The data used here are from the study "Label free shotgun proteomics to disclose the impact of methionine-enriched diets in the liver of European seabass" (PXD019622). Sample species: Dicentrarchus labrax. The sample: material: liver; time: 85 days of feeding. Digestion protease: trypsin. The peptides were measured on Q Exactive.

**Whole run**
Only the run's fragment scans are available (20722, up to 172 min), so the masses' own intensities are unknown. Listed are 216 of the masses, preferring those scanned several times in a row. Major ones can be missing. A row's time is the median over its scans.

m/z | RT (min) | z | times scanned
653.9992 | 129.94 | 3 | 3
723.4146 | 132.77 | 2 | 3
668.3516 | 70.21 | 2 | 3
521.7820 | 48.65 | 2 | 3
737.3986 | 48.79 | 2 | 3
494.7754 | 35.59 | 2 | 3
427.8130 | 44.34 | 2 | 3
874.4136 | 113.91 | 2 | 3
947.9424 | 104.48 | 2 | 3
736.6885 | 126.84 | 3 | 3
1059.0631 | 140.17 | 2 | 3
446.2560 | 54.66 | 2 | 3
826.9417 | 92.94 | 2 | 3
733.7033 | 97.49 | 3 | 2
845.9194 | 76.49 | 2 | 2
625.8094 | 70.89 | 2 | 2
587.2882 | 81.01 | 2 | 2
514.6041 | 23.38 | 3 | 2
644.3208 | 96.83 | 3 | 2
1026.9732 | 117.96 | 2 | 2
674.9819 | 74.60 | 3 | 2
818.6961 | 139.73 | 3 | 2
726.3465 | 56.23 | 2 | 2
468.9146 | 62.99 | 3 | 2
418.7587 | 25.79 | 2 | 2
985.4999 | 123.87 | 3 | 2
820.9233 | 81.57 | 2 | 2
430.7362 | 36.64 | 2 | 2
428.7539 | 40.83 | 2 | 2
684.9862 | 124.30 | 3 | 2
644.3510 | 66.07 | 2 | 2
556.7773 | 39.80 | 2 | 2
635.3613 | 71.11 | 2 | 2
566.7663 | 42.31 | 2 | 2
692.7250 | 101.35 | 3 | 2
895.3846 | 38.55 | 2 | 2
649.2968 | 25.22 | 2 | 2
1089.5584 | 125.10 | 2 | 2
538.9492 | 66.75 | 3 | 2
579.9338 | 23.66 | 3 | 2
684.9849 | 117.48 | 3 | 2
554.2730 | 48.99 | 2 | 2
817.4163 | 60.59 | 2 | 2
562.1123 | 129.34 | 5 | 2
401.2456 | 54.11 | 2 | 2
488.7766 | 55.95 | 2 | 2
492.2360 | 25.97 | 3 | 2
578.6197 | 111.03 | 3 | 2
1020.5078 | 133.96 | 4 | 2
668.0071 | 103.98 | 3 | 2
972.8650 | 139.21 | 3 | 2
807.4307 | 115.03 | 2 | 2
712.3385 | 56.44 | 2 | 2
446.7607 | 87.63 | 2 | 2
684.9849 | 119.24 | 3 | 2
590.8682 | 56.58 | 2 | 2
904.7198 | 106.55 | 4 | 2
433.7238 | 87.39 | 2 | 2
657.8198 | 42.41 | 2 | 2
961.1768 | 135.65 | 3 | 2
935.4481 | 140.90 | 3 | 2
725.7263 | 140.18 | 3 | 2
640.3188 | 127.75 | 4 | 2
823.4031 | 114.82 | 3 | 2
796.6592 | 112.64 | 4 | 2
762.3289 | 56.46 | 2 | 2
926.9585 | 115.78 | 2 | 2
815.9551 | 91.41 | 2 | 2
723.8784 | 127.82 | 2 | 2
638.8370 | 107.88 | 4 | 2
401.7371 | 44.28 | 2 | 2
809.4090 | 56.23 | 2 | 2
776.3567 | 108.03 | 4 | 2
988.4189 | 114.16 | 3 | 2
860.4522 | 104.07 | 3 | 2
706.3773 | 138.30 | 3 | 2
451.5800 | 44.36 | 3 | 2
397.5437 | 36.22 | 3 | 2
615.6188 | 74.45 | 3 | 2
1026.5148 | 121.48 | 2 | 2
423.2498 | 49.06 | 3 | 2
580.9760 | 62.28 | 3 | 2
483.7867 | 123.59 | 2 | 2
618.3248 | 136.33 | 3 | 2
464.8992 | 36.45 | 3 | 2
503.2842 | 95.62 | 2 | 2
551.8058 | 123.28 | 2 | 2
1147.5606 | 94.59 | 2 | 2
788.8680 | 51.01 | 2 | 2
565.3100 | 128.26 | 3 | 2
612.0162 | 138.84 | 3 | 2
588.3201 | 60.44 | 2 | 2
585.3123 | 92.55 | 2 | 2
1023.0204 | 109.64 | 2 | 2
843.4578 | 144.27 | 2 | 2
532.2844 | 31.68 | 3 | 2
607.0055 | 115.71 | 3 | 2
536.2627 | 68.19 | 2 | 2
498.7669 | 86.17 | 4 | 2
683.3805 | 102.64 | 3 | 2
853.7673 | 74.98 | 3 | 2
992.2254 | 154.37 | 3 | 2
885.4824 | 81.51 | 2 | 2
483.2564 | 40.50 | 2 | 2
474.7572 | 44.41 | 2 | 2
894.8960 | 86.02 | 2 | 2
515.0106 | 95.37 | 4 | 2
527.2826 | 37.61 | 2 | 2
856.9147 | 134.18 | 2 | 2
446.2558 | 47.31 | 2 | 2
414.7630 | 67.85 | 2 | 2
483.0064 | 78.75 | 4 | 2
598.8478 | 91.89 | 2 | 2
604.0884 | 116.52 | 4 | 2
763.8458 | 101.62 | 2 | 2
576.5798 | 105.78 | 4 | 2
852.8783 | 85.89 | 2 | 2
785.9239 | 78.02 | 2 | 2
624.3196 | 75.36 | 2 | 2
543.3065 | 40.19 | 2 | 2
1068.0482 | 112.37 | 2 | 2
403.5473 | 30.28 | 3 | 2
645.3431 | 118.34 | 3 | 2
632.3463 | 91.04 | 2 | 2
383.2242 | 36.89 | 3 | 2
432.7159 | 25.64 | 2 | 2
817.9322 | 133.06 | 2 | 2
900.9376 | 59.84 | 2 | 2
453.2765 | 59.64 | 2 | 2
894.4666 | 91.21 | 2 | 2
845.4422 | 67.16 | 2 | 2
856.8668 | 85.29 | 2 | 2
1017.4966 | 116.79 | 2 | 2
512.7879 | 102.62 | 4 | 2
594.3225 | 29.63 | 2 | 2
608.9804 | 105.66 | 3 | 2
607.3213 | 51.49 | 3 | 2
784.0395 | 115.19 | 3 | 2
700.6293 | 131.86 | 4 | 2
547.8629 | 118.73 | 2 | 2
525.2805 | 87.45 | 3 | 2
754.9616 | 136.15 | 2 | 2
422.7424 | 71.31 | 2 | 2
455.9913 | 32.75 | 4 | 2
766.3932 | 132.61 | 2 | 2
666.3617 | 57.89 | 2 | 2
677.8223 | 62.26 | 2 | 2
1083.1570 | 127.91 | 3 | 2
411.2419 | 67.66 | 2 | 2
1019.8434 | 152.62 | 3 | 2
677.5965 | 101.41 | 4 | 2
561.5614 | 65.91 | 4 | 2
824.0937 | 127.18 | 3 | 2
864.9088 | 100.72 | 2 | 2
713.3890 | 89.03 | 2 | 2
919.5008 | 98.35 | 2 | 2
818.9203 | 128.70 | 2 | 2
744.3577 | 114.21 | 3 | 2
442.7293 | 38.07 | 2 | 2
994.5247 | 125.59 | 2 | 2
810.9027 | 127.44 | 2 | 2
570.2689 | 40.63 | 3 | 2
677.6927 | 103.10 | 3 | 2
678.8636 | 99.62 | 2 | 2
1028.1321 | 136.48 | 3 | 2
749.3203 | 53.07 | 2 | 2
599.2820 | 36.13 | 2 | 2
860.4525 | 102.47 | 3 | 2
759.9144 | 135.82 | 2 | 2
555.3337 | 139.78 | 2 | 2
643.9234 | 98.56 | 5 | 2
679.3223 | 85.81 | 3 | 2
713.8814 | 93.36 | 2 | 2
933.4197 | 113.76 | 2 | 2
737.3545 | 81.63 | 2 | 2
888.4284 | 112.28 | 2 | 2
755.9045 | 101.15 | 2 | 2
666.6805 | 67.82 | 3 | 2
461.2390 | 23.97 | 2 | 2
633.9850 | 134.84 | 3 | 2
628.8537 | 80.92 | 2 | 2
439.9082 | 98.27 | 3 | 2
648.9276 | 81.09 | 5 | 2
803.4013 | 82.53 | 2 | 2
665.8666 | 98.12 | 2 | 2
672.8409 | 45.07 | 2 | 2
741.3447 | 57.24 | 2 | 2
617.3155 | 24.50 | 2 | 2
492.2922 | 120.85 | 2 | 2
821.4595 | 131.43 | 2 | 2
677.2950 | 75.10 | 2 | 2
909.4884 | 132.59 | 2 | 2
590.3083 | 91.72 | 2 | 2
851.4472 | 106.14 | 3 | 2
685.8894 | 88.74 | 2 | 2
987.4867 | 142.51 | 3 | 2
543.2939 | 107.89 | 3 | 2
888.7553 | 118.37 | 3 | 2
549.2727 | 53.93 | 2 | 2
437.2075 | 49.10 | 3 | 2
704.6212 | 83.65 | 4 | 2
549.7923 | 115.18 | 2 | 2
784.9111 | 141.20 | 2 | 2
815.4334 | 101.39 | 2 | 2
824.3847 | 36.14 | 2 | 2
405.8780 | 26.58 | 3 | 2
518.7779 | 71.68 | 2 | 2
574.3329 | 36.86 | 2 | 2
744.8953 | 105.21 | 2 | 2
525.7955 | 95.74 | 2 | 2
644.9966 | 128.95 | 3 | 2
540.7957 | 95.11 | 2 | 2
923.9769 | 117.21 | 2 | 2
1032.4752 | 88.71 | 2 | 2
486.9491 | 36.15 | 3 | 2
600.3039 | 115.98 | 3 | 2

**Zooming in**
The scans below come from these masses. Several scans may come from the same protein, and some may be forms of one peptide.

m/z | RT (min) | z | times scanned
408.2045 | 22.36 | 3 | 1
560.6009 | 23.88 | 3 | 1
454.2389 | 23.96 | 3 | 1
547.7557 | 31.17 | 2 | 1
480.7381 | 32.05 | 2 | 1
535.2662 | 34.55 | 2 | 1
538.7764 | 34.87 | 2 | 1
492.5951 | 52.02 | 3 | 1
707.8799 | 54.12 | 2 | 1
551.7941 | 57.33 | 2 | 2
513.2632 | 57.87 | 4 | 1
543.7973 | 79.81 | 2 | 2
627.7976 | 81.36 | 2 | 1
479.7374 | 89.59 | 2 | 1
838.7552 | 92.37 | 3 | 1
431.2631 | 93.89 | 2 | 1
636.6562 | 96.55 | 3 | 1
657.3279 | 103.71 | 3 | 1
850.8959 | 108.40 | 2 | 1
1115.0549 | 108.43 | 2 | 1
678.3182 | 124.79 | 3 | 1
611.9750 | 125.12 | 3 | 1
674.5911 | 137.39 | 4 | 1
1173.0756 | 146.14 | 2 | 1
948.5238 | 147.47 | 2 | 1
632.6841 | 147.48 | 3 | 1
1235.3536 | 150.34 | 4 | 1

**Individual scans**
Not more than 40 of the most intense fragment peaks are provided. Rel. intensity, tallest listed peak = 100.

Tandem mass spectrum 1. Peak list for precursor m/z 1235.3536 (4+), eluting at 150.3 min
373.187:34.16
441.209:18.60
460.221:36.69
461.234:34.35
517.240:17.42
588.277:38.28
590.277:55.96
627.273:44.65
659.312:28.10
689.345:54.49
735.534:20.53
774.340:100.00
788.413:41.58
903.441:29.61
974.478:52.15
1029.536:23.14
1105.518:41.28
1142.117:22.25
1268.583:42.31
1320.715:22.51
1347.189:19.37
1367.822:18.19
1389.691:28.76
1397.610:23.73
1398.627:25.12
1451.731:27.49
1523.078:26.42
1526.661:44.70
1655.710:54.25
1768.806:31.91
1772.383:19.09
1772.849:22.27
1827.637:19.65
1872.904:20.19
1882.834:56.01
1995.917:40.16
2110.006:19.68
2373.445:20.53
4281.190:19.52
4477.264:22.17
Assignments: -
Leading candidate: unknown

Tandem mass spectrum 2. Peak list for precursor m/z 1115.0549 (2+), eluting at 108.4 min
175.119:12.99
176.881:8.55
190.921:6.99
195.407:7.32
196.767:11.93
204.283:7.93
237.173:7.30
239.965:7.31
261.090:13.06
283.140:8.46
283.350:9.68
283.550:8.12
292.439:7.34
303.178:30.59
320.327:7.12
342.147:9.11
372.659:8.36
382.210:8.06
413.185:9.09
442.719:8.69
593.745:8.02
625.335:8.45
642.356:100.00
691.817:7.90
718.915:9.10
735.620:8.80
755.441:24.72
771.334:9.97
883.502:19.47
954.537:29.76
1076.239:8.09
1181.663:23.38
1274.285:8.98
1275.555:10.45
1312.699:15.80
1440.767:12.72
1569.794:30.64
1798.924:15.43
Assignments: y1 at 175.119 | b2 at 261.090 | y2 at 303.178 | b3-H2O at 342.147 | b4-H2O at 413.185 | y5-NH3 at 625.335 | y5 at 642.356 | y6 at 755.441 | b7-H2O at 771.334 | y7 at 883.502 | y8 at 954.537 | y10 at 1181.663 | y11 at 1312.699 | y12 at 1440.767 | y13 at 1569.794 | y15 at 1798.924
Leading candidate: EMVATQEQMNLAQLPLEQR - 0.99
From: NADH dehydrogenase [ubiquinone] 1 beta subcomplex subunit 7 (ndufb7, A0A8C4HX41)

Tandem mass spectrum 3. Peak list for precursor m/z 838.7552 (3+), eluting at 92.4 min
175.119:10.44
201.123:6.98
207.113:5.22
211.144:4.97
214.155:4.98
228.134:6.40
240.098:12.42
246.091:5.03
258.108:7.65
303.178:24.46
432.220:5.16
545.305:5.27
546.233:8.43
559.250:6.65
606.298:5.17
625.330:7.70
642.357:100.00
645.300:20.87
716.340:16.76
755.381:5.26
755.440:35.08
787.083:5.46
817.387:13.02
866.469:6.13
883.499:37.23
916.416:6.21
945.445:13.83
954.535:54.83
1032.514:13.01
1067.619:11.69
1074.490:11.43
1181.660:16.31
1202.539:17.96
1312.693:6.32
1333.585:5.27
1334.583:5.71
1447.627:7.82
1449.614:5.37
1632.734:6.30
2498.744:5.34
Compared with scan 2, the neutral mass is about 285.15 Da heavier. Shared peaks include that scan's y1, y2, y5, y6, y7, y8, y10 and y11. Moved by the same mass: scan 2's b2 to 546.233 (b4 here).
Assignments: y1 at 175.119 | int. LP at 211.144 | int. NL at 228.134 | int. QE-H2O at 240.098 | int. MN at 246.091 | int. QE at 258.108 | y2 at 303.178 | y3 at 432.220 | y4 at 545.305 | b4 at 546.233 | y5-NH3 at 625.330 | y5 at 642.357 | b5 at 645.300 | b6 at 716.340 | y6 at 755.440 | b7 at 817.387 | y7-NH3 at 866.469 | y7 at 883.499 | b8 at 945.445 | y8 at 954.535 | y9 at 1067.619 | b9 at 1074.490 | y10 at 1181.660 | b10 at 1202.539 | y11 at 1312.693 | b11 at 1333.585 | b11 M+1 at 1334.583 | b12 at 1447.627
Leading candidate: EREMVATQEQMNLAQLPLEQR - 0.99
From: NADH dehydrogenase [ubiquinone] 1 beta subcomplex subunit 7 (ndufb7, A0A8C4HX41)

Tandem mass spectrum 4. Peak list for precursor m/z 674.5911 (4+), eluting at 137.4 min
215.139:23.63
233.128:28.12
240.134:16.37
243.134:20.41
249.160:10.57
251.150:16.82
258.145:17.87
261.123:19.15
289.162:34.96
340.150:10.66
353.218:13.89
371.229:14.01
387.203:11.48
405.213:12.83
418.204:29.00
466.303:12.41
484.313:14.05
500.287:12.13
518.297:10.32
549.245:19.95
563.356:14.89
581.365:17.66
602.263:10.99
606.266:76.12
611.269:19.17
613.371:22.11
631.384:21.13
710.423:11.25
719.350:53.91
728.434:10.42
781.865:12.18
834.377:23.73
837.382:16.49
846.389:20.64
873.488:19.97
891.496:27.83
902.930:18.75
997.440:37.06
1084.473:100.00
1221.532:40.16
Assignments: int. LE-CO at 215.139 | int. PY-CO at 233.128 | b2-H2O at 240.134 | int. LE at 243.134 | int. LH at 251.150 | b2 at 258.145 | int. PY at 261.123 | y2 at 289.162 | b3-H2O at 353.218 | b3 at 371.229 | y3 at 418.204 | b4-H2O at 466.303 | b4 at 484.313 | y4 at 549.245 | y10-H2O(2+) at 602.263 | y5 at 606.266 | y10(2+) at 611.269 | b5-H2O at 613.371 | b5 at 631.384 | b6-H2O at 710.423 | y6 at 719.350 | b6 at 728.434 | y13(2+) at 781.865 | y7 at 834.377 | y14-H2O(2+) at 837.382 | y14(2+) at 846.389 | b7-H2O at 873.488 | b7 at 891.496 | y15(2+) at 902.930 | y8 at 997.440 | y9 at 1084.473 | y10 at 1221.532
Leading candidate: EKLIFPYLELDLHSYDLGMENR - 0.99
From: Isocitrate dehydrogenase [NADP] (idh1, A0A8C4IYQ0)

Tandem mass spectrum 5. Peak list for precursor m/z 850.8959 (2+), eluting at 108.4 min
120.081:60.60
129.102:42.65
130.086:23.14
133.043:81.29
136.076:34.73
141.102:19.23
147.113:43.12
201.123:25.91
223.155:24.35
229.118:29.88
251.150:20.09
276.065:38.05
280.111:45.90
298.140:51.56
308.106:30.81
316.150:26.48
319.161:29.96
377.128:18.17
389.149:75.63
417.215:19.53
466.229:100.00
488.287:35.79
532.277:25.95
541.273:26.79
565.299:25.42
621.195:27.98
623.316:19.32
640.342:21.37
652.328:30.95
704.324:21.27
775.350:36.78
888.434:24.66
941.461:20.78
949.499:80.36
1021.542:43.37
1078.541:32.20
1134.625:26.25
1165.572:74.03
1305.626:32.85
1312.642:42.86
Assignments: immonium F at 120.081 | y1-H2O at 129.102 | y1-NH3 at 130.086 | immonium C(cam) at 133.043 | y1 at 147.113 | a2 at 201.123 | b2 at 229.118 | int. DC[Carbamidomethyl] at 276.065 | int. C[Carbamidomethyl]F-CO at 280.111 | int. SEV-H2O at 298.140 | int. C[Carbamidomethyl]F at 308.106 | int. SEV at 316.150 | y3 at 319.161 | b3 at 389.149 | y4 at 466.229 | int. PTSVF at 532.277 | y5 at 565.299 | y6 at 652.328 | y9 at 949.499 | y10 at 1078.541 | y11 at 1165.572 | y12 at 1312.642
Leading candidate: IDC[Carbamidomethyl]FSEVPTSVFGDK - 0.99
From: Nucleolar protein 56 (nop56, A0A8C4IQB0)
Apparently also in the isolation window: HFATFGNLSTSAAILGNPLVAEHGK, 3+, precursor 851.45. Ions: y5 at 541.273 | y6 at 640.342 | b7 at 775.350 | b8 at 888.434 | y10 at 1021.542 | y11 at 1134.625 | b13 at 1305.626

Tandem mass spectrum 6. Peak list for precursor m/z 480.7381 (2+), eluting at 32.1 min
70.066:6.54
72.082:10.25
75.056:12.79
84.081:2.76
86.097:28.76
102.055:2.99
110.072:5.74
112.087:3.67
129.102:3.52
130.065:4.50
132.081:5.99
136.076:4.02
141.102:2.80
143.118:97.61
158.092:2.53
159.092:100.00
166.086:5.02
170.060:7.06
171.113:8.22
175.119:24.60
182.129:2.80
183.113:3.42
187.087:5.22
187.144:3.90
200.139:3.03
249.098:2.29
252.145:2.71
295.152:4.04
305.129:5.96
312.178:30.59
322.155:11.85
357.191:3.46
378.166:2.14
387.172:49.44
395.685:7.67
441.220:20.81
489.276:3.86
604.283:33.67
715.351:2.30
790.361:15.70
Assignments: immonium L/I at 86.097 | immonium E at 102.055 | immonium H at 110.072 | immonium R-NH3 at 112.087 | immonium Y at 136.076 | a2 at 143.118 | y1-NH3 at 158.092 | immonium W at 159.092 | b2 at 171.113 | y1 at 175.119 | y2-NH3 at 295.152 | y2 at 312.178 | b3 at 357.191 | y5-NH3(2+) at 387.172 | y5(2+) at 395.685 | y3 at 441.220 | y4 at 604.283 | y5 at 790.361
Leading candidate: GIWYEHR - 0.99
From: Isocitrate dehydrogenase [NADP] (idh1, A0A8C4IYQ0)

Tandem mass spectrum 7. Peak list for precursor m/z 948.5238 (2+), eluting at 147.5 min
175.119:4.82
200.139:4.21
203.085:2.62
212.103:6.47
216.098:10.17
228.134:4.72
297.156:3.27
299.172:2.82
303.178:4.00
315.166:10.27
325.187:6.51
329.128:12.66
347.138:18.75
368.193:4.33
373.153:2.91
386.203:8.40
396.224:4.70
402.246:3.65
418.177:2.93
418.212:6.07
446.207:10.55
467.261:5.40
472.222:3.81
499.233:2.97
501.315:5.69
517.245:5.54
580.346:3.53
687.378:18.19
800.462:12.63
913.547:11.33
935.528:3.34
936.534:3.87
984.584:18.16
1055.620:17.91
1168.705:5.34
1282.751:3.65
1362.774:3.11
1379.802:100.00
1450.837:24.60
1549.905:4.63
Assignments: y1 at 175.119 | int. QV-CO at 200.139 | int. PN at 212.103 | int. SQ at 216.098 | int. QV at 228.134 | int. SQV-H2O at 297.156 | int. QVA at 299.172 | y3 at 303.178 | int. SQV at 315.166 | int. PNL at 325.187 | b3-H2O at 329.128 | b3 at 347.138 | int. SQVA at 386.203 | int. QVAP at 396.224 | y4 at 402.246 | a4 at 418.212 | b4 at 446.207 | int. PNLAA at 467.261 | b5-H2O at 499.233 | y5 at 501.315 | b5 at 517.245 | int. PNLAAL at 580.346 | y7 at 687.378 | y8 at 800.462 | y9 at 913.547 | y10 at 984.584 | y11 at 1055.620 | y12 at 1168.705 | y13 at 1282.751 | y14-NH3 at 1362.774 | y14 at 1379.802 | y15 at 1450.837 | y16 at 1549.905
Leading candidate: MSQVAPNLAALIGEVVGAR - 0.99
From: Nucleolar protein 56 (nop56, A0A8C4IQB0)

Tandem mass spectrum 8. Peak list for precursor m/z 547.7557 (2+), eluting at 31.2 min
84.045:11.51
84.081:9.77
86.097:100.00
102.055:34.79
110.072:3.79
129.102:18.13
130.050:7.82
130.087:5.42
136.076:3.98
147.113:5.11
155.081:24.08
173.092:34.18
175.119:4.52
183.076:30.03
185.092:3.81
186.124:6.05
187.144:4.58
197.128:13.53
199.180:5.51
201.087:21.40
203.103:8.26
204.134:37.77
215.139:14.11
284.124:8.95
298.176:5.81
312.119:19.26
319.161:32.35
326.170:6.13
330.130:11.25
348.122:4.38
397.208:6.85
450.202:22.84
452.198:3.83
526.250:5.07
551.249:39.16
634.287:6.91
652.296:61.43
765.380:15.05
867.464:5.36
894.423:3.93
Assignments: immonium E-H2O at 84.045 | immonium K-NH3 at 84.081 | immonium L/I at 86.097 | a1 at 102.055 | y1-H2O at 129.102 | y1-NH3 at 130.087 | y1 at 147.113 | a2 at 173.092 | b2-H2O at 183.076 | int. TT-H2O at 185.092 | y2-H2O at 186.124 | int. IT-CO at 187.144 | int. IT-H2O at 197.128 | b2 at 201.087 | int. TT at 203.103 | y2 at 204.134 | int. IT at 215.139 | b3-H2O at 312.119 | y3 at 319.161 | b3 at 330.130 | int. TMD at 348.122 | y4 at 450.202 | b5-H2O at 526.250 | y5 at 551.249 | y6-H2O at 634.287 | y6 at 652.296 | y7 at 765.380 | y8 at 894.423
Leading candidate: EAEITTMDGK - 0.99
From: Cytosolic fatty-acid binding proteins domain-containing protein (A0A8C4E9B1)

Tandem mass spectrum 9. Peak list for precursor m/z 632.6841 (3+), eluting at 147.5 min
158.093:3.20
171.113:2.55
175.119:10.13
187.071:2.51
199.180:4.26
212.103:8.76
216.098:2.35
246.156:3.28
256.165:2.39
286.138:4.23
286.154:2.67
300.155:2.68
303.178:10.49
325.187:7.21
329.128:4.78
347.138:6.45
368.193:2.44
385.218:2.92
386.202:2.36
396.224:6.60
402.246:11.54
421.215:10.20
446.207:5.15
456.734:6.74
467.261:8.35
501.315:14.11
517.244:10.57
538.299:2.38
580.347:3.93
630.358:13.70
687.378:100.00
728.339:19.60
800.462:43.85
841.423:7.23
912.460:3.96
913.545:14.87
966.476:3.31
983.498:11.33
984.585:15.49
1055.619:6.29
The same neutral mass as scan 7, in a different charge state and at about the same time. Recurring here: scan 7's y3, y4, y5, y7, y8, y9, y10 and y11.
Assignments: y1-NH3 at 158.093 | int. VA at 171.113 | y1 at 175.119 | int. GE at 187.071 | int. PN at 212.103 | int. SQ at 216.098 | y2 at 246.156 | int. LAA at 256.165 | int. GEV at 286.138 | y3-NH3 at 286.154 | int. IGE at 300.155 | y3 at 303.178 | int. PNL at 325.187 | b3-H2O at 329.128 | b3 at 347.138 | y4-NH3 at 385.218 | int. SQVA at 386.202 | int. QVAP at 396.224 | y4 at 402.246 | b4 at 446.207 | int. PNLAA at 467.261 | y5 at 501.315 | b5 at 517.244 | int. PNLAAL at 580.347 | y6 at 630.358 | y7 at 687.378 | b7 at 728.339 | y8 at 800.462 | b8 at 841.423 | b9 at 912.460 | y9 at 913.545 | b10-NH3 at 966.476 | b10 at 983.498 | y10 at 984.585 | y11 at 1055.619
Leading candidate: MSQVAPNLAALIGEVVGAR - 0.99
From: Nucleolar protein 56 (nop56, A0A8C4IQB0)

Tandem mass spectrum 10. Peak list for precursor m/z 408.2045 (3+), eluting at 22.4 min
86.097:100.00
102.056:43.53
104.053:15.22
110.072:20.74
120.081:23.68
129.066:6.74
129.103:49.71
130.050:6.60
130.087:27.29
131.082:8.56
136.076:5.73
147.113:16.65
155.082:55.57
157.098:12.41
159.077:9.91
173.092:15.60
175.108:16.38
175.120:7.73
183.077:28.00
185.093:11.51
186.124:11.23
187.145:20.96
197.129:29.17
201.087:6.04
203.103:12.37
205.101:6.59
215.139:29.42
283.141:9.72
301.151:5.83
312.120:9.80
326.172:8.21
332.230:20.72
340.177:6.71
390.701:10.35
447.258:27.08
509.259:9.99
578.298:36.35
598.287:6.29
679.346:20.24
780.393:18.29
Against scan 8, the neutral mass is about 128.09 Da heavier. The peaks in common include that scan's b2 and y1. Moved by the same mass: scan 8's y2 to 332.230 (y3 here), y3 to 447.258 (y4 here), y4 to 578.298 (y5 here), y5 to 679.346 (y6 here), y6 to 780.393 (y7 here).
Assignments: immonium L/I at 86.097 | a1 at 102.056 | immonium M at 104.053 | y1-H2O at 129.103 | y1-NH3 at 130.087 | y1 at 147.113 | a2 at 173.092 | int. TT-CO at 175.108 | b2-H2O at 183.077 | int. TT-H2O at 185.093 | int. GK at 186.124 | int. IT-CO at 187.145 | int. IT-H2O at 197.129 | b2 at 201.087 | int. TT at 203.103 | int. IT at 215.139 | int. DGK at 301.151 | b3-H2O at 312.120 | y3 at 332.230 | y6(2+) at 340.177 | y7(2+) at 390.701 | y4 at 447.258 | y5 at 578.298 | y6 at 679.346 | y7 at 780.393
Leading candidate: EAEITTMDGKK - 0.99
From: Cytosolic fatty-acid binding proteins domain-containing protein (A0A8C4E9B1)

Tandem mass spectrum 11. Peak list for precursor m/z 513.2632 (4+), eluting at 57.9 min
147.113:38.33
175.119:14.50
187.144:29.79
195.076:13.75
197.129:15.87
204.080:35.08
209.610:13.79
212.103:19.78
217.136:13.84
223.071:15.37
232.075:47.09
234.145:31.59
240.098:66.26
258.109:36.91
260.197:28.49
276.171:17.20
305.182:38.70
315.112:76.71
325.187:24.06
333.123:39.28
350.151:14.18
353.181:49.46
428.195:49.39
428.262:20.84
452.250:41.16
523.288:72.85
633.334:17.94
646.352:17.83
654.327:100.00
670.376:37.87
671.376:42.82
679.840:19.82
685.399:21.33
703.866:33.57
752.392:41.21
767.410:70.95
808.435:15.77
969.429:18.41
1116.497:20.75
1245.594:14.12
Assignments: y1 at 147.113 | a2 at 204.080 | b2 at 232.075 | y2 at 260.197 | b3-H2O at 315.112 | b3 at 333.123 | b4-H2O at 428.195 | y10(2+) at 646.352 | y11(2+) at 703.866 | y12(2+) at 752.392
Leading candidate: C[Carbamidomethyl]ATITPDENRVEEFKLK - 0.90
From: Isocitrate dehydrogenase [NADP] (idh1, A0A8C4IYQ0)

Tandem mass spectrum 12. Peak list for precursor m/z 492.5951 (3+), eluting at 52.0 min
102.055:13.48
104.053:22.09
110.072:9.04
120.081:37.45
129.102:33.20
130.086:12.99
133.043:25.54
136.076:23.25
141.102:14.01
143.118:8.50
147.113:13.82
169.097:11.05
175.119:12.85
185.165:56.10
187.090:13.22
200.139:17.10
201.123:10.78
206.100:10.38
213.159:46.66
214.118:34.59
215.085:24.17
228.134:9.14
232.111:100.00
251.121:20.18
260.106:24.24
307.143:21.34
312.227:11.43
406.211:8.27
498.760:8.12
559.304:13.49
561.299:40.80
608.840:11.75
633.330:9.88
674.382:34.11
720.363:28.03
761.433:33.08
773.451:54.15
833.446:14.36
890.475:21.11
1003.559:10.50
Assignments: immonium E at 102.055 | y1-H2O at 129.102 | y1-NH3 at 130.086 | a1 at 133.043 | y1 at 147.113 | a2 at 232.111 | b2 at 260.106 | y2 at 307.143 | y3 at 406.211 | y10(2+) at 559.304 | y11(2+) at 608.840 | y7 at 761.433 | y8 at 890.475 | y9 at 1003.559
Leading candidate: C[Carbamidomethyl]VVNLEGGKLVC[Carbamidomethyl]K - 0.99
From: Cytosolic fatty-acid binding proteins domain-containing protein (A0A8C4E9B1)
Apparently also in the isolation window: LVVLGSGGVGK, 2+, precursor 493.31. Ions: b2 at 213.159 | b3 at 312.227 | y7 at 561.299 | y8 at 674.382 | y9 at 773.451

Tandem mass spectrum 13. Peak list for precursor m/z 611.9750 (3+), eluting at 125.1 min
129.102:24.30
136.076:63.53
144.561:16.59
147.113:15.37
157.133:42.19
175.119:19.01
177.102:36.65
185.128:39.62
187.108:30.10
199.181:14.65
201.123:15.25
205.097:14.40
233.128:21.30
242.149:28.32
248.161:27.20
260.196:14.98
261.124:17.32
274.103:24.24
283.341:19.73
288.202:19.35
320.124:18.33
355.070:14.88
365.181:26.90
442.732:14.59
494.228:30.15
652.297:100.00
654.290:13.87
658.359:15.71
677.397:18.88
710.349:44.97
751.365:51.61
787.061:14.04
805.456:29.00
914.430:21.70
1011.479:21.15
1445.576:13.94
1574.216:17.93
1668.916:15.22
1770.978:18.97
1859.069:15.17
Assignments: y1-H2O at 129.102 | immonium Y at 136.076 | y1 at 147.113 | a2 at 157.133 | b2 at 185.128 | int. VS at 187.108 | int. PY-CO at 233.128 | int. IQ at 242.149 | y2 at 248.161 | int. PY at 261.124 | int. SAD at 274.103 | y4 at 494.228 | y6 at 652.297 | y7 at 751.365 | y8 at 914.430 | y9 at 1011.479
Leading candidate: ALIQYFSPYVSADMTK - 0.99
From: COP9 signalosome complex subunit 1 (gps1, A0A8C4EWA7)

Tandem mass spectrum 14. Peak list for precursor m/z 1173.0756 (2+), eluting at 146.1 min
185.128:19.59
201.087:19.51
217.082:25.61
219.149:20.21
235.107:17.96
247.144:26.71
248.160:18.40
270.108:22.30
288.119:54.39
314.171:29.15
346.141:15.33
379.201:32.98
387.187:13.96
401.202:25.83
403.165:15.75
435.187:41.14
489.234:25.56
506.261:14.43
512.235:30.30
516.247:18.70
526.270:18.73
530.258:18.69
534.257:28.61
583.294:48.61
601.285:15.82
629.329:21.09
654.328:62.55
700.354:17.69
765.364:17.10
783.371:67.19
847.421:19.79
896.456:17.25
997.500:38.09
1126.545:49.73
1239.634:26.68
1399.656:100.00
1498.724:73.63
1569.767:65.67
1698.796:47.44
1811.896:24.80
Assignments: int. AL at 185.128 | int. EA at 201.087 | int. SE at 217.082 | a2 at 219.149 | int. FS at 235.107 | b2 at 247.144 | y2 at 248.160 | int. SEA-H2O at 270.108 | int. SEA at 288.119 | int. EAL at 314.171 | y3 at 379.201 | int. SEAL at 401.202 | int. C[Carbamidomethyl]IE at 403.165 | int. FSEA at 435.187 | a5 at 506.261 | b5-H2O at 516.247 | y4 at 526.270 | b5 at 534.257 | y5 at 583.294 | b6-H2O at 629.329 | y6 at 654.328 | y7-H2O at 765.364 | y7 at 783.371 | b8 at 847.421 | y8 at 896.456 | y9 at 997.500 | y10 at 1126.545 | y11 at 1239.634 | y12 at 1399.656 | y13 at 1498.724 | y14 at 1569.767 | y15 at 1698.796 | y16 at 1811.896
Leading candidate: VFSEALEAVC[Carbamidomethyl]IETIEAGFMTK - 0.99
From: Isocitrate dehydrogenase [NADP] (idh1, A0A8C4IYQ0)

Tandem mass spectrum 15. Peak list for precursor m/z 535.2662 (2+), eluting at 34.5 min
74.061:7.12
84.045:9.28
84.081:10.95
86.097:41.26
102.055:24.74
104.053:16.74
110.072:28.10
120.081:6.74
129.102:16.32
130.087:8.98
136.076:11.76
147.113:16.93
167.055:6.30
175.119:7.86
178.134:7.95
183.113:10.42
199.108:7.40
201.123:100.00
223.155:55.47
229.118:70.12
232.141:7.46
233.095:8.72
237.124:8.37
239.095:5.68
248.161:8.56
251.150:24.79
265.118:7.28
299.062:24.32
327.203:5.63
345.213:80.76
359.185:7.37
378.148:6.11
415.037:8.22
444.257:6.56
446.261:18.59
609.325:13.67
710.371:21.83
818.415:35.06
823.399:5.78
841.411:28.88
Assignments: immonium T at 74.061 | immonium E-H2O at 84.045 | immonium K-NH3 at 84.081 | immonium E at 102.055 | immonium M at 104.053 | y1-H2O at 129.102 | y1-NH3 at 130.087 | immonium Y at 136.076 | y1 at 147.113 | int. TP at 199.108 | a2 at 201.123 | b2 at 229.118 | int. MT at 233.095 | int. TY-CO at 237.124 | y2 at 248.161 | int. TY at 265.118 | y3-H2O at 327.203 | y3 at 345.213 | y4 at 446.261 | y5 at 609.325 | y6 at 710.371 | y7-H2O at 823.399 | y7 at 841.411
Leading candidate: VEMTYTPTK - 0.99
From: Isocitrate dehydrogenase [NADP] (idh1, A0A8C4IYQ0)

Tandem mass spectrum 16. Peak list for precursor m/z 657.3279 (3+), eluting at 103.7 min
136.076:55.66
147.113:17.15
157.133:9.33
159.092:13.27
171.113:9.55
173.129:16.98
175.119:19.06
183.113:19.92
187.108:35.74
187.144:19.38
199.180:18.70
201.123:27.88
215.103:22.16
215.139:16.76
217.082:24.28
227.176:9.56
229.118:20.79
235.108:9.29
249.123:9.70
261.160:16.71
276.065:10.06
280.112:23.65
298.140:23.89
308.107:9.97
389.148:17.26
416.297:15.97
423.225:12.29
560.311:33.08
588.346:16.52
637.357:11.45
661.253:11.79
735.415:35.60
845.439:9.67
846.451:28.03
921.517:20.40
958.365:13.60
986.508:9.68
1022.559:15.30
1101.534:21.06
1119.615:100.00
Against scan 5, the neutral mass is about 269.18 Da heavier. Recurring here: scan 5's b2 and b3. Shifted by that mass: that scan's y1 to 416.297 (y3 here), y3 to 588.346 (y5 here), y4 to 735.415 (y6 here), y6 to 921.517 (y8 here).
Assignments: y1 at 175.119 | a2 at 201.123 | b2 at 229.118 | b3 at 389.148 | y3 at 416.297 | y10(2+) at 560.311 | y5 at 588.346 | y6 at 735.415 | y8 at 921.517 | y9 at 1022.559 | y10 at 1119.615
Leading candidate: IDC[Carbamidomethyl]FSEVPTSVFGDKLR - 0.99
From: Nucleolar protein 56 (nop56, A0A8C4IQB0)

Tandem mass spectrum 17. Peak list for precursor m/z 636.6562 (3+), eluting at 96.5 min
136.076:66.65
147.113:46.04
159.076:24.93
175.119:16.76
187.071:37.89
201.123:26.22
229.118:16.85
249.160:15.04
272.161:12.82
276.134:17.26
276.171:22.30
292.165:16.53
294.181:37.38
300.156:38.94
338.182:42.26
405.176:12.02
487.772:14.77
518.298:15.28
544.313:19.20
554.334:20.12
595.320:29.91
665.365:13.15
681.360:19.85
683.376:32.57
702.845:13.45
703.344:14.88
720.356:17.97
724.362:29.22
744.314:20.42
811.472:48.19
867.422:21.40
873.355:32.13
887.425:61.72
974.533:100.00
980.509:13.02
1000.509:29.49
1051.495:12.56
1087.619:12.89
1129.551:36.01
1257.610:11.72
Assignments: immonium Y at 136.076 | y1 at 175.119 | b2 at 276.171 | y2 at 338.182 | int. FQE at 405.176 | y4 at 595.320 | y10(2+) at 702.845 | y10(2+) M+1 at 703.344 | y5 at 724.362 | b13(2+) at 867.422 | y6 at 887.425 | y7 at 1000.509 | y8 at 1129.551 | y9 at 1257.610
Leading candidate: FKDIFQEIYEKEYR - 0.99
From: Isocitrate dehydrogenase [NADP] (idh1, A0A8C4IYQ0)
Apparently also in the isolation window: DAIYKEFIFK, 2+, precursor 637.35. Ions: y1 at 147.113 | b2 at 187.071 | y2 at 294.181 | b3 at 300.156 | y4 at 554.334 | y5 at 683.376 | b6 at 720.356 | y6 at 811.472 | y7 at 974.533 | b8 at 980.509 | y8 at 1087.619

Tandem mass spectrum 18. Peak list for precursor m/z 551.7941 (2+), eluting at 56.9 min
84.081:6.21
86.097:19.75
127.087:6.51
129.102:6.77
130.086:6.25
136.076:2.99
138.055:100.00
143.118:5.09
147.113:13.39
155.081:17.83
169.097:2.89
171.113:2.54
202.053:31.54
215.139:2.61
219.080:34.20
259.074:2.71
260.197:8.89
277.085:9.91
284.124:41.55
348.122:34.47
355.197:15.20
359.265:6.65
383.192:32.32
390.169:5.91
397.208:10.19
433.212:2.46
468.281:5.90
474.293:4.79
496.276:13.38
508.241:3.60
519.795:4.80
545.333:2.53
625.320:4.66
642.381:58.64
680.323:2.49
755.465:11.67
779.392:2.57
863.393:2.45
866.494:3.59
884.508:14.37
Assignments: immonium K-NH3 at 84.081 | immonium L/I at 86.097 | y1-H2O at 129.102 | y1-NH3 at 130.086 | y1 at 147.113 | b2-CH4SO at 155.081 | b2 at 219.080 | y2 at 260.197 | b3-CH4SO at 284.124 | b3 at 348.122 | y3 at 359.265 | int. PADV at 383.192 | int. M[Oxidation]EL at 390.169 | b4-CH4SO at 397.208 | y4 at 474.293 | int. PADVI at 496.276 | prec-CH4SO(2+) at 519.795 | y5 at 545.333 | y6 at 642.381 | b7-CH4SO at 680.323 | y7 at 755.465 | b8-CH4SO at 779.392 | y8-H2O at 866.494 | y8 at 884.508
Leading candidate: AM[Oxidation]ELPADVIK - 0.99
From: Cytosolic fatty-acid binding proteins domain-containing protein (A0A8C4E9B1)

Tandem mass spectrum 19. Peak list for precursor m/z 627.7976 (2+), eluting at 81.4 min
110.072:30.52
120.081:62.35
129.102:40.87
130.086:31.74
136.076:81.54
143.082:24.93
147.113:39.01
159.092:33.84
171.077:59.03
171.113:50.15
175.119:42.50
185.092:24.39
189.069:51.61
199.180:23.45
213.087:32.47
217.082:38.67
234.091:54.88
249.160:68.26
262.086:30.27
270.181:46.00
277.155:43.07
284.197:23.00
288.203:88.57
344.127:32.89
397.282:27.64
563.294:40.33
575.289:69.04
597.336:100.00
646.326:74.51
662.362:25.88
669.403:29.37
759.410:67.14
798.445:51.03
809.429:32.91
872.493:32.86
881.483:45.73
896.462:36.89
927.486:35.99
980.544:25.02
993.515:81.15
Assignments: immonium F at 120.081 | y1 at 175.119 | a2 at 234.091 | b2 at 262.086 | y5 at 563.294 | y6 at 662.362 | y7 at 809.429 | y8 at 896.462 | y9 at 993.515
Leading candidate: C[Carbamidomethyl]TPSFVSFGPR - 0.99
From: Heat shock protein 4a (hspa4a, A0A8C4EHN0)

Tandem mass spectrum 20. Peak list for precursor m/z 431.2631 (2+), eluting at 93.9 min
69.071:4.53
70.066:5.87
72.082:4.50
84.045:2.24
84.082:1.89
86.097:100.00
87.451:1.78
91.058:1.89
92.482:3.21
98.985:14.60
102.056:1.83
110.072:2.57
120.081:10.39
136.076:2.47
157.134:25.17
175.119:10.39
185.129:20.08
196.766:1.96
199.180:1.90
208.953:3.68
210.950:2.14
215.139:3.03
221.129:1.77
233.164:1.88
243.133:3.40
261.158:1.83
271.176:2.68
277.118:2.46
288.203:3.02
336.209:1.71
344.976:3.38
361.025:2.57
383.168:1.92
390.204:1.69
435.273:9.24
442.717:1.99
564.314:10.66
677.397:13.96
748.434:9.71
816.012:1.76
Assignments: immonium E-H2O at 84.045 | immonium L/I at 86.097 | immonium E at 102.056 | immonium F at 120.081 | a2 at 157.134 | y1 at 175.119 | b2 at 185.129 | int. LE-CO at 215.139 | int. FL-CO at 233.164 | int. LE at 243.133 | int. FL at 261.158 | y2-NH3 at 271.176 | int. EF at 277.118 | y2 at 288.203 | int. LEF at 390.204 | y3 at 435.273 | y4 at 564.314 | y5 at 677.397 | y6 at 748.434
Leading candidate: IALEFLR - 0.95
From: COMM domain-containing protein (A0A8P4GLW4)

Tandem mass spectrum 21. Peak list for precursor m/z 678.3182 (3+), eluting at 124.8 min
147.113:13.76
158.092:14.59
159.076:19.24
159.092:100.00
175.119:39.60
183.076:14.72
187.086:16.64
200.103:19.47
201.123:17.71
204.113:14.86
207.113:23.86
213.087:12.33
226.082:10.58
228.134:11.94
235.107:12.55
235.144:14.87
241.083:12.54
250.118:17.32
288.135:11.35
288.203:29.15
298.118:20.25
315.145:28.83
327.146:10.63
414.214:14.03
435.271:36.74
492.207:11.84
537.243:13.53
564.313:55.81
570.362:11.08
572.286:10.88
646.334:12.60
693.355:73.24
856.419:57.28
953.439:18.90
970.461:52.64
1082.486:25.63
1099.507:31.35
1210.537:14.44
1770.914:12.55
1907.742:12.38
Assignments: y1-NH3 at 158.092 | b2 at 159.076 | immonium W at 159.092 | y1 at 175.119 | int. AQ at 200.103 | int. YA-CO at 207.113 | int. QV at 228.134 | int. YA at 235.107 | int. TW at 288.135 | y2 at 288.203 | int. WQ at 315.145 | b3-H2O at 327.146 | int. WQV at 414.214 | y3 at 435.271 | int. YAQE at 492.207 | y4 at 564.313 | b5 at 572.286 | y5 at 693.355 | y6 at 856.419 | y7-NH3 at 953.439 | y7 at 970.461 | y8-NH3 at 1082.486 | y8 at 1099.507 | y9-NH3 at 1210.537
Leading candidate: GTWQVYAQENYEEFLR - 0.99
From: Cytosolic fatty-acid binding proteins domain-containing protein (A0A8C4E9B1)

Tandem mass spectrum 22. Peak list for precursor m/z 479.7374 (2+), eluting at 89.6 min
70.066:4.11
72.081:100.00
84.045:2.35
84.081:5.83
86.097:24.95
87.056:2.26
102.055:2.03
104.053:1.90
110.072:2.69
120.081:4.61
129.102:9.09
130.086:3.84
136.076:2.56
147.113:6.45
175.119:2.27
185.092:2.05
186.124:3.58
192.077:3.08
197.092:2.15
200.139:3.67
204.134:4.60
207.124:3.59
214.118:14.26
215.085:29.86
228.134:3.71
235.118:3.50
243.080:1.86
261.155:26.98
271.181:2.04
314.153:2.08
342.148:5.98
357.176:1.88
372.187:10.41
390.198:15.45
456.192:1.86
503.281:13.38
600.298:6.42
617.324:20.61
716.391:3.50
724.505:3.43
Assignments: immonium V at 72.081 | immonium E-H2O at 84.045 | immonium K-NH3 at 84.081 | immonium L/I at 86.097 | immonium N at 87.056 | immonium E at 102.055 | y1-H2O at 129.102 | y1-NH3 at 130.086 | y1 at 147.113 | y2-H2O at 186.124 | int. NL-CO at 200.139 | y2 at 204.134 | int. VN at 214.118 | a2 at 215.085 | int. NL at 228.134 | b2 at 243.080 | y3 at 261.155 | a3 at 314.153 | b3 at 342.148 | int. NLE at 357.176 | y4-H2O at 372.187 | y4 at 390.198 | b4 at 456.192 | y5 at 503.281 | y6-NH3 at 600.298 | y6 at 617.324 | y7 at 716.391
Leading candidate: C[Pyro-carbamidomethyl]VVNLEGGK - 0.75
From: Cytosolic fatty-acid binding proteins domain-containing protein (A0A8C4E9B1), if the peptide is right

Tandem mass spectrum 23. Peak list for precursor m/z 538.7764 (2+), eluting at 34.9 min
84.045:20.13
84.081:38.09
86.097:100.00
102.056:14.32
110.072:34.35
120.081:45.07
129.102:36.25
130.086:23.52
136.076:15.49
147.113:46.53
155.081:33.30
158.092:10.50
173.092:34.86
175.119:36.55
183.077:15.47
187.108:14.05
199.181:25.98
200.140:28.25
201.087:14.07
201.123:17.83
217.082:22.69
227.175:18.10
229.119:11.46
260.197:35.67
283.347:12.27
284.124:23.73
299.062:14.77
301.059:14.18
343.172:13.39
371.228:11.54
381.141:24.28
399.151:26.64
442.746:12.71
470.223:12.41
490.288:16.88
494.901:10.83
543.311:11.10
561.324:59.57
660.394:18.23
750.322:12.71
Assignments: immonium E-H2O at 84.045 | immonium K-NH3 at 84.081 | immonium L/I at 86.097 | a1 at 102.056 | y1-H2O at 129.102 | y1-NH3 at 130.086 | y1 at 147.113 | a2 at 173.092 | b2-H2O at 183.077 | b2 at 201.087 | int. TD at 217.082 | y2 at 260.197 | b3-H2O at 284.124 | y3-H2O at 371.228 | b4-H2O at 399.151 | y4 at 490.288 | y5-H2O at 543.311 | y5 at 561.324 | y6 at 660.394
Leading candidate: EATDVATEIK - 0.99
From: Nucleolar protein 56 (nop56, A0A8C4IQB0)

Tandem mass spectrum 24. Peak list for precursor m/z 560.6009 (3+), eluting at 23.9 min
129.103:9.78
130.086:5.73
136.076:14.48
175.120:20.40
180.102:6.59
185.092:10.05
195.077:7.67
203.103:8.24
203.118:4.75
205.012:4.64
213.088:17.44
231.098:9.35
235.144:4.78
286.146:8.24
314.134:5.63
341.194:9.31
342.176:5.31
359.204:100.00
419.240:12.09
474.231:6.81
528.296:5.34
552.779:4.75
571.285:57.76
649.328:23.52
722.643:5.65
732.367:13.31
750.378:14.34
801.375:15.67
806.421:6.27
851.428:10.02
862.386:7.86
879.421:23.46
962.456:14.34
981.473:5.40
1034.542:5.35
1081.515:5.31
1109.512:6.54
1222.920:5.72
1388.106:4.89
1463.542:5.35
Assignments: immonium Y at 136.076 | y1 at 175.120 | int. PS at 185.092 | int. TE-CO at 203.103 | int. PD at 213.088 | int. TE at 231.098 | y5(2+) at 286.146 | y3-H2O at 341.194 | y3-NH3 at 342.176 | y3 at 359.204 | b3 at 419.240 | y4 at 474.231 | y5 at 571.285 | b5 at 649.328 | b6-H2O at 732.367 | b6 at 750.378 | y7 at 801.375 | a7 at 851.428 | b7 at 879.421 | b8-H2O at 962.456 | a9 at 1081.515 | b9 at 1109.512
Leading candidate: RYVTETETEPDPSR - 0.99
From: NADH dehydrogenase [ubiquinone] 1 beta subcomplex subunit 7 (ndufb7, A0A8C4HX41)

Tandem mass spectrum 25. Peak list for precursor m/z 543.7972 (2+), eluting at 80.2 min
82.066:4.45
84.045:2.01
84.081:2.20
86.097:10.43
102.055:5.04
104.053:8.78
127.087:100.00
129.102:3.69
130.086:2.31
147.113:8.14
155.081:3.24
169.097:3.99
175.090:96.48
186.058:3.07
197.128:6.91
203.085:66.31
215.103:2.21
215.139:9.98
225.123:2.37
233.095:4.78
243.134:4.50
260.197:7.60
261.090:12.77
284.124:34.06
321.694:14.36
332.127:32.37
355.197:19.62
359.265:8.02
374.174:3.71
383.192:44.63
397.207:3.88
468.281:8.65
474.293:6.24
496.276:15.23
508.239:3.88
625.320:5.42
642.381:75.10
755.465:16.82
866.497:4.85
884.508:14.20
Compared with scan 18, this peptide measures about 15.99 Da lighter. Shared peaks include that scan's y1, y2, y3, y4, y6, y7 and y8. Moved by the same mass: scan 18's b2 to 203.085, b3 to 332.127.
Assignments: immonium E-H2O at 84.045 | immonium K-NH3 at 84.081 | immonium L/I at 86.097 | immonium E at 102.055 | immonium M at 104.053 | y1-H2O at 129.102 | y1-NH3 at 130.086 | y1 at 147.113 | int. PA at 169.097 | a2 at 175.090 | b2 at 203.085 | int. DV at 215.103 | int. EL-CO at 215.139 | int. EL-H2O at 225.123 | int. ME-CO at 233.095 | int. EL at 243.134 | y2 at 260.197 | int. ME at 261.090 | int. PAD at 284.124 | y6(2+) at 321.694 | b3 at 332.127 | y3 at 359.265 | int. MEL at 374.174 | int. PADV at 383.192 | int. LPAD at 397.207 | y4 at 474.293 | int. PADVI at 496.276 | y6 at 642.381 | y7 at 755.465 | y8-H2O at 866.497 | y8 at 884.508
Leading candidate: AMELPADVIK - 0.99
From: Cytosolic fatty-acid binding proteins domain-containing protein (A0A8C4E9B1)

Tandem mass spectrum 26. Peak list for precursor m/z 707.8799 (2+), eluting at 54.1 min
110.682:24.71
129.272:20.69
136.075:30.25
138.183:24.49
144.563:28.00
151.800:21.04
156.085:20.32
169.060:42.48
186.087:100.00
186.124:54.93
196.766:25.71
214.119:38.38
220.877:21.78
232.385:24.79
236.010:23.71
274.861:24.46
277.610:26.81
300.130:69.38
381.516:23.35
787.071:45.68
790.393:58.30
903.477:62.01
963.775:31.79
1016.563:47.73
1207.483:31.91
Assignments: b2-NH3 at 169.060 | b2 at 186.087 | int. NV-CO at 186.124 | int. NV at 214.119 | b3 at 300.130 | y7 at 790.393 | y8 at 903.477 | y9 at 1016.563
Leading candidate: GQNVLLTENAEVK - 0.90
From: non-specific serine/threonine protein kinase (tnika, A0A8P4GEJ5)

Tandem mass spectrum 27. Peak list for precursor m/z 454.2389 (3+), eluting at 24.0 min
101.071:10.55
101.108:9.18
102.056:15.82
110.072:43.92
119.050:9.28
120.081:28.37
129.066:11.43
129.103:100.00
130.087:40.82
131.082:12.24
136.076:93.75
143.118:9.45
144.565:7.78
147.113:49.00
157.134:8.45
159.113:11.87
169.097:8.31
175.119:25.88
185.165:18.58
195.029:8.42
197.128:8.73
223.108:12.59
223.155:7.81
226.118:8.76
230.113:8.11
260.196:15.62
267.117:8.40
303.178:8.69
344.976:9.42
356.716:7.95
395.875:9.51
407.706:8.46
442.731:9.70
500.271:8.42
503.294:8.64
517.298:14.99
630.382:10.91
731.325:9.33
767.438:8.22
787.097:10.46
Assignments: immonium Q at 101.071 | immonium K at 101.108 | immonium E at 102.056 | immonium H at 110.072 | immonium F at 120.081 | y1-H2O at 129.103 | y1-NH3 at 130.087 | a2 at 131.082 | y1 at 147.113 | y2 at 260.196 | y4-NH3 at 500.271 | y4 at 517.298 | y5 at 630.382 | b6 at 731.325 | y6 at 767.438
Leading candidate: TGKFC[Carbamidomethyl]HIQELK - 0.99
From: Cytosolic fatty-acid binding proteins domain-containing protein (A0A8C4E9B1)

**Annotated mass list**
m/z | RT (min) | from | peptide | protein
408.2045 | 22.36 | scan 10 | EAEITTMDGKK | Cytosolic fatty-acid binding proteins domain-containing protein (A0A8C4E9B1)
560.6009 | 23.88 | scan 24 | RYVTETETEPDPSR | ndufb7
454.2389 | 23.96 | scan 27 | TGKFC[Carbamidomethyl]HIQELK | Cytosolic fatty-acid binding proteins domain-containing protein (A0A8C4E9B1)
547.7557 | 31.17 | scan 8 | EAEITTMDGK | Cytosolic fatty-acid binding proteins domain-containing protein (A0A8C4E9B1)
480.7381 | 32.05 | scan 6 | GIWYEHR | idh1
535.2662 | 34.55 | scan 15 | VEMTYTPTK | idh1
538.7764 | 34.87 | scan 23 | EATDVATEIK | nop56
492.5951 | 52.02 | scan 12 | C[Carbamidomethyl]VVNLEGGKLVC[Carbamidomethyl]K | Cytosolic fatty-acid binding proteins domain-containing protein (A0A8C4E9B1)
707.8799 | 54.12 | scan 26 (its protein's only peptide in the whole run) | GQNVLLTENAEVK | tnika (rests on one peptide)
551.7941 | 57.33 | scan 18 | AM[Oxidation]ELPADVIK | Cytosolic fatty-acid binding proteins domain-containing protein (A0A8C4E9B1)
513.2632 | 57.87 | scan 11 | C[Carbamidomethyl]ATITPDENRVEEFKLK | idh1
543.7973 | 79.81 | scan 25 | AMELPADVIK | Cytosolic fatty-acid binding proteins domain-containing protein (A0A8C4E9B1)
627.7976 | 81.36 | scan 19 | C[Carbamidomethyl]TPSFVSFGPR | hspa4a
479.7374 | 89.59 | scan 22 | C[Pyro-carbamidomethyl]VVNLEGGK (uncertain) | Cytosolic fatty-acid binding proteins domain-containing protein (A0A8C4E9B1), if the peptide is right
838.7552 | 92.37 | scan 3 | EREMVATQEQMNLAQLPLEQR | ndufb7
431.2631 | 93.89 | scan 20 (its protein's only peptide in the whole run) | IALEFLR | COMM domain-containing protein (A0A8P4GLW4) (rests on one peptide)
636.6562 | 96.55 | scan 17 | FKDIFQEIYEKEYR | idh1
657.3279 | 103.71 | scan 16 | IDC[Carbamidomethyl]FSEVPTSVFGDKLR | nop56
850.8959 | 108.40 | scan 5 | IDC[Carbamidomethyl]FSEVPTSVFGDK | nop56
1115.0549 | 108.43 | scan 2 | EMVATQEQMNLAQLPLEQR | ndufb7
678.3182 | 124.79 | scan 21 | GTWQVYAQENYEEFLR | Cytosolic fatty-acid binding proteins domain-containing protein (A0A8C4E9B1)
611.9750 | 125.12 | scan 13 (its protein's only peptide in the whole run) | ALIQYFSPYVSADMTK | gps1 (rests on one peptide)
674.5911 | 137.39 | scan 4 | EKLIFPYLELDLHSYDLGMENR | idh1
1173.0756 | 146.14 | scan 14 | VFSEALEAVC[Carbamidomethyl]IETIEAGFMTK | idh1
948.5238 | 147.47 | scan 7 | MSQVAPNLAALIGEVVGAR | nop56
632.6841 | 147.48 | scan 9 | MSQVAPNLAALIGEVVGAR | nop56
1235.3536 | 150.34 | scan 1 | not assigned | -

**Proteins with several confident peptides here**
- Scans 2, 3 and 24: 3 peptides of NADH dehydrogenase [ubiquinone] 1 beta subcomplex subunit 7 (ndufb7, A0A8C4HX41). These scans cover residues 8-21 and 36-56 of its 122 residues.
- Scans 4, 6, 11, 14, 15 and 17: 6 peptides of Isocitrate dehydrogenase [NADP] (idh1, A0A8C4IYQ0). These scans cover residues 45-66, 90-106, 169-177, 239-252, 259-265 and 370-390 of its 431 residues.
- Scans 5, 7, 9, 16 and 23: 4 peptides of Nucleolar protein 56 (nop56, A0A8C4IQB0). These scans cover residues 290-308, 383-399 and 428-437 of its 576 residues.
- Scans 8, 10, 12, 18, 21, 25 and 27: 6 peptides of Cytosolic fatty-acid binding proteins domain-containing protein (A0A8C4E9B1). These scans cover residues 39-64, 102-112 and 115-138 of its 189 residues. Scan 22 may belong here too.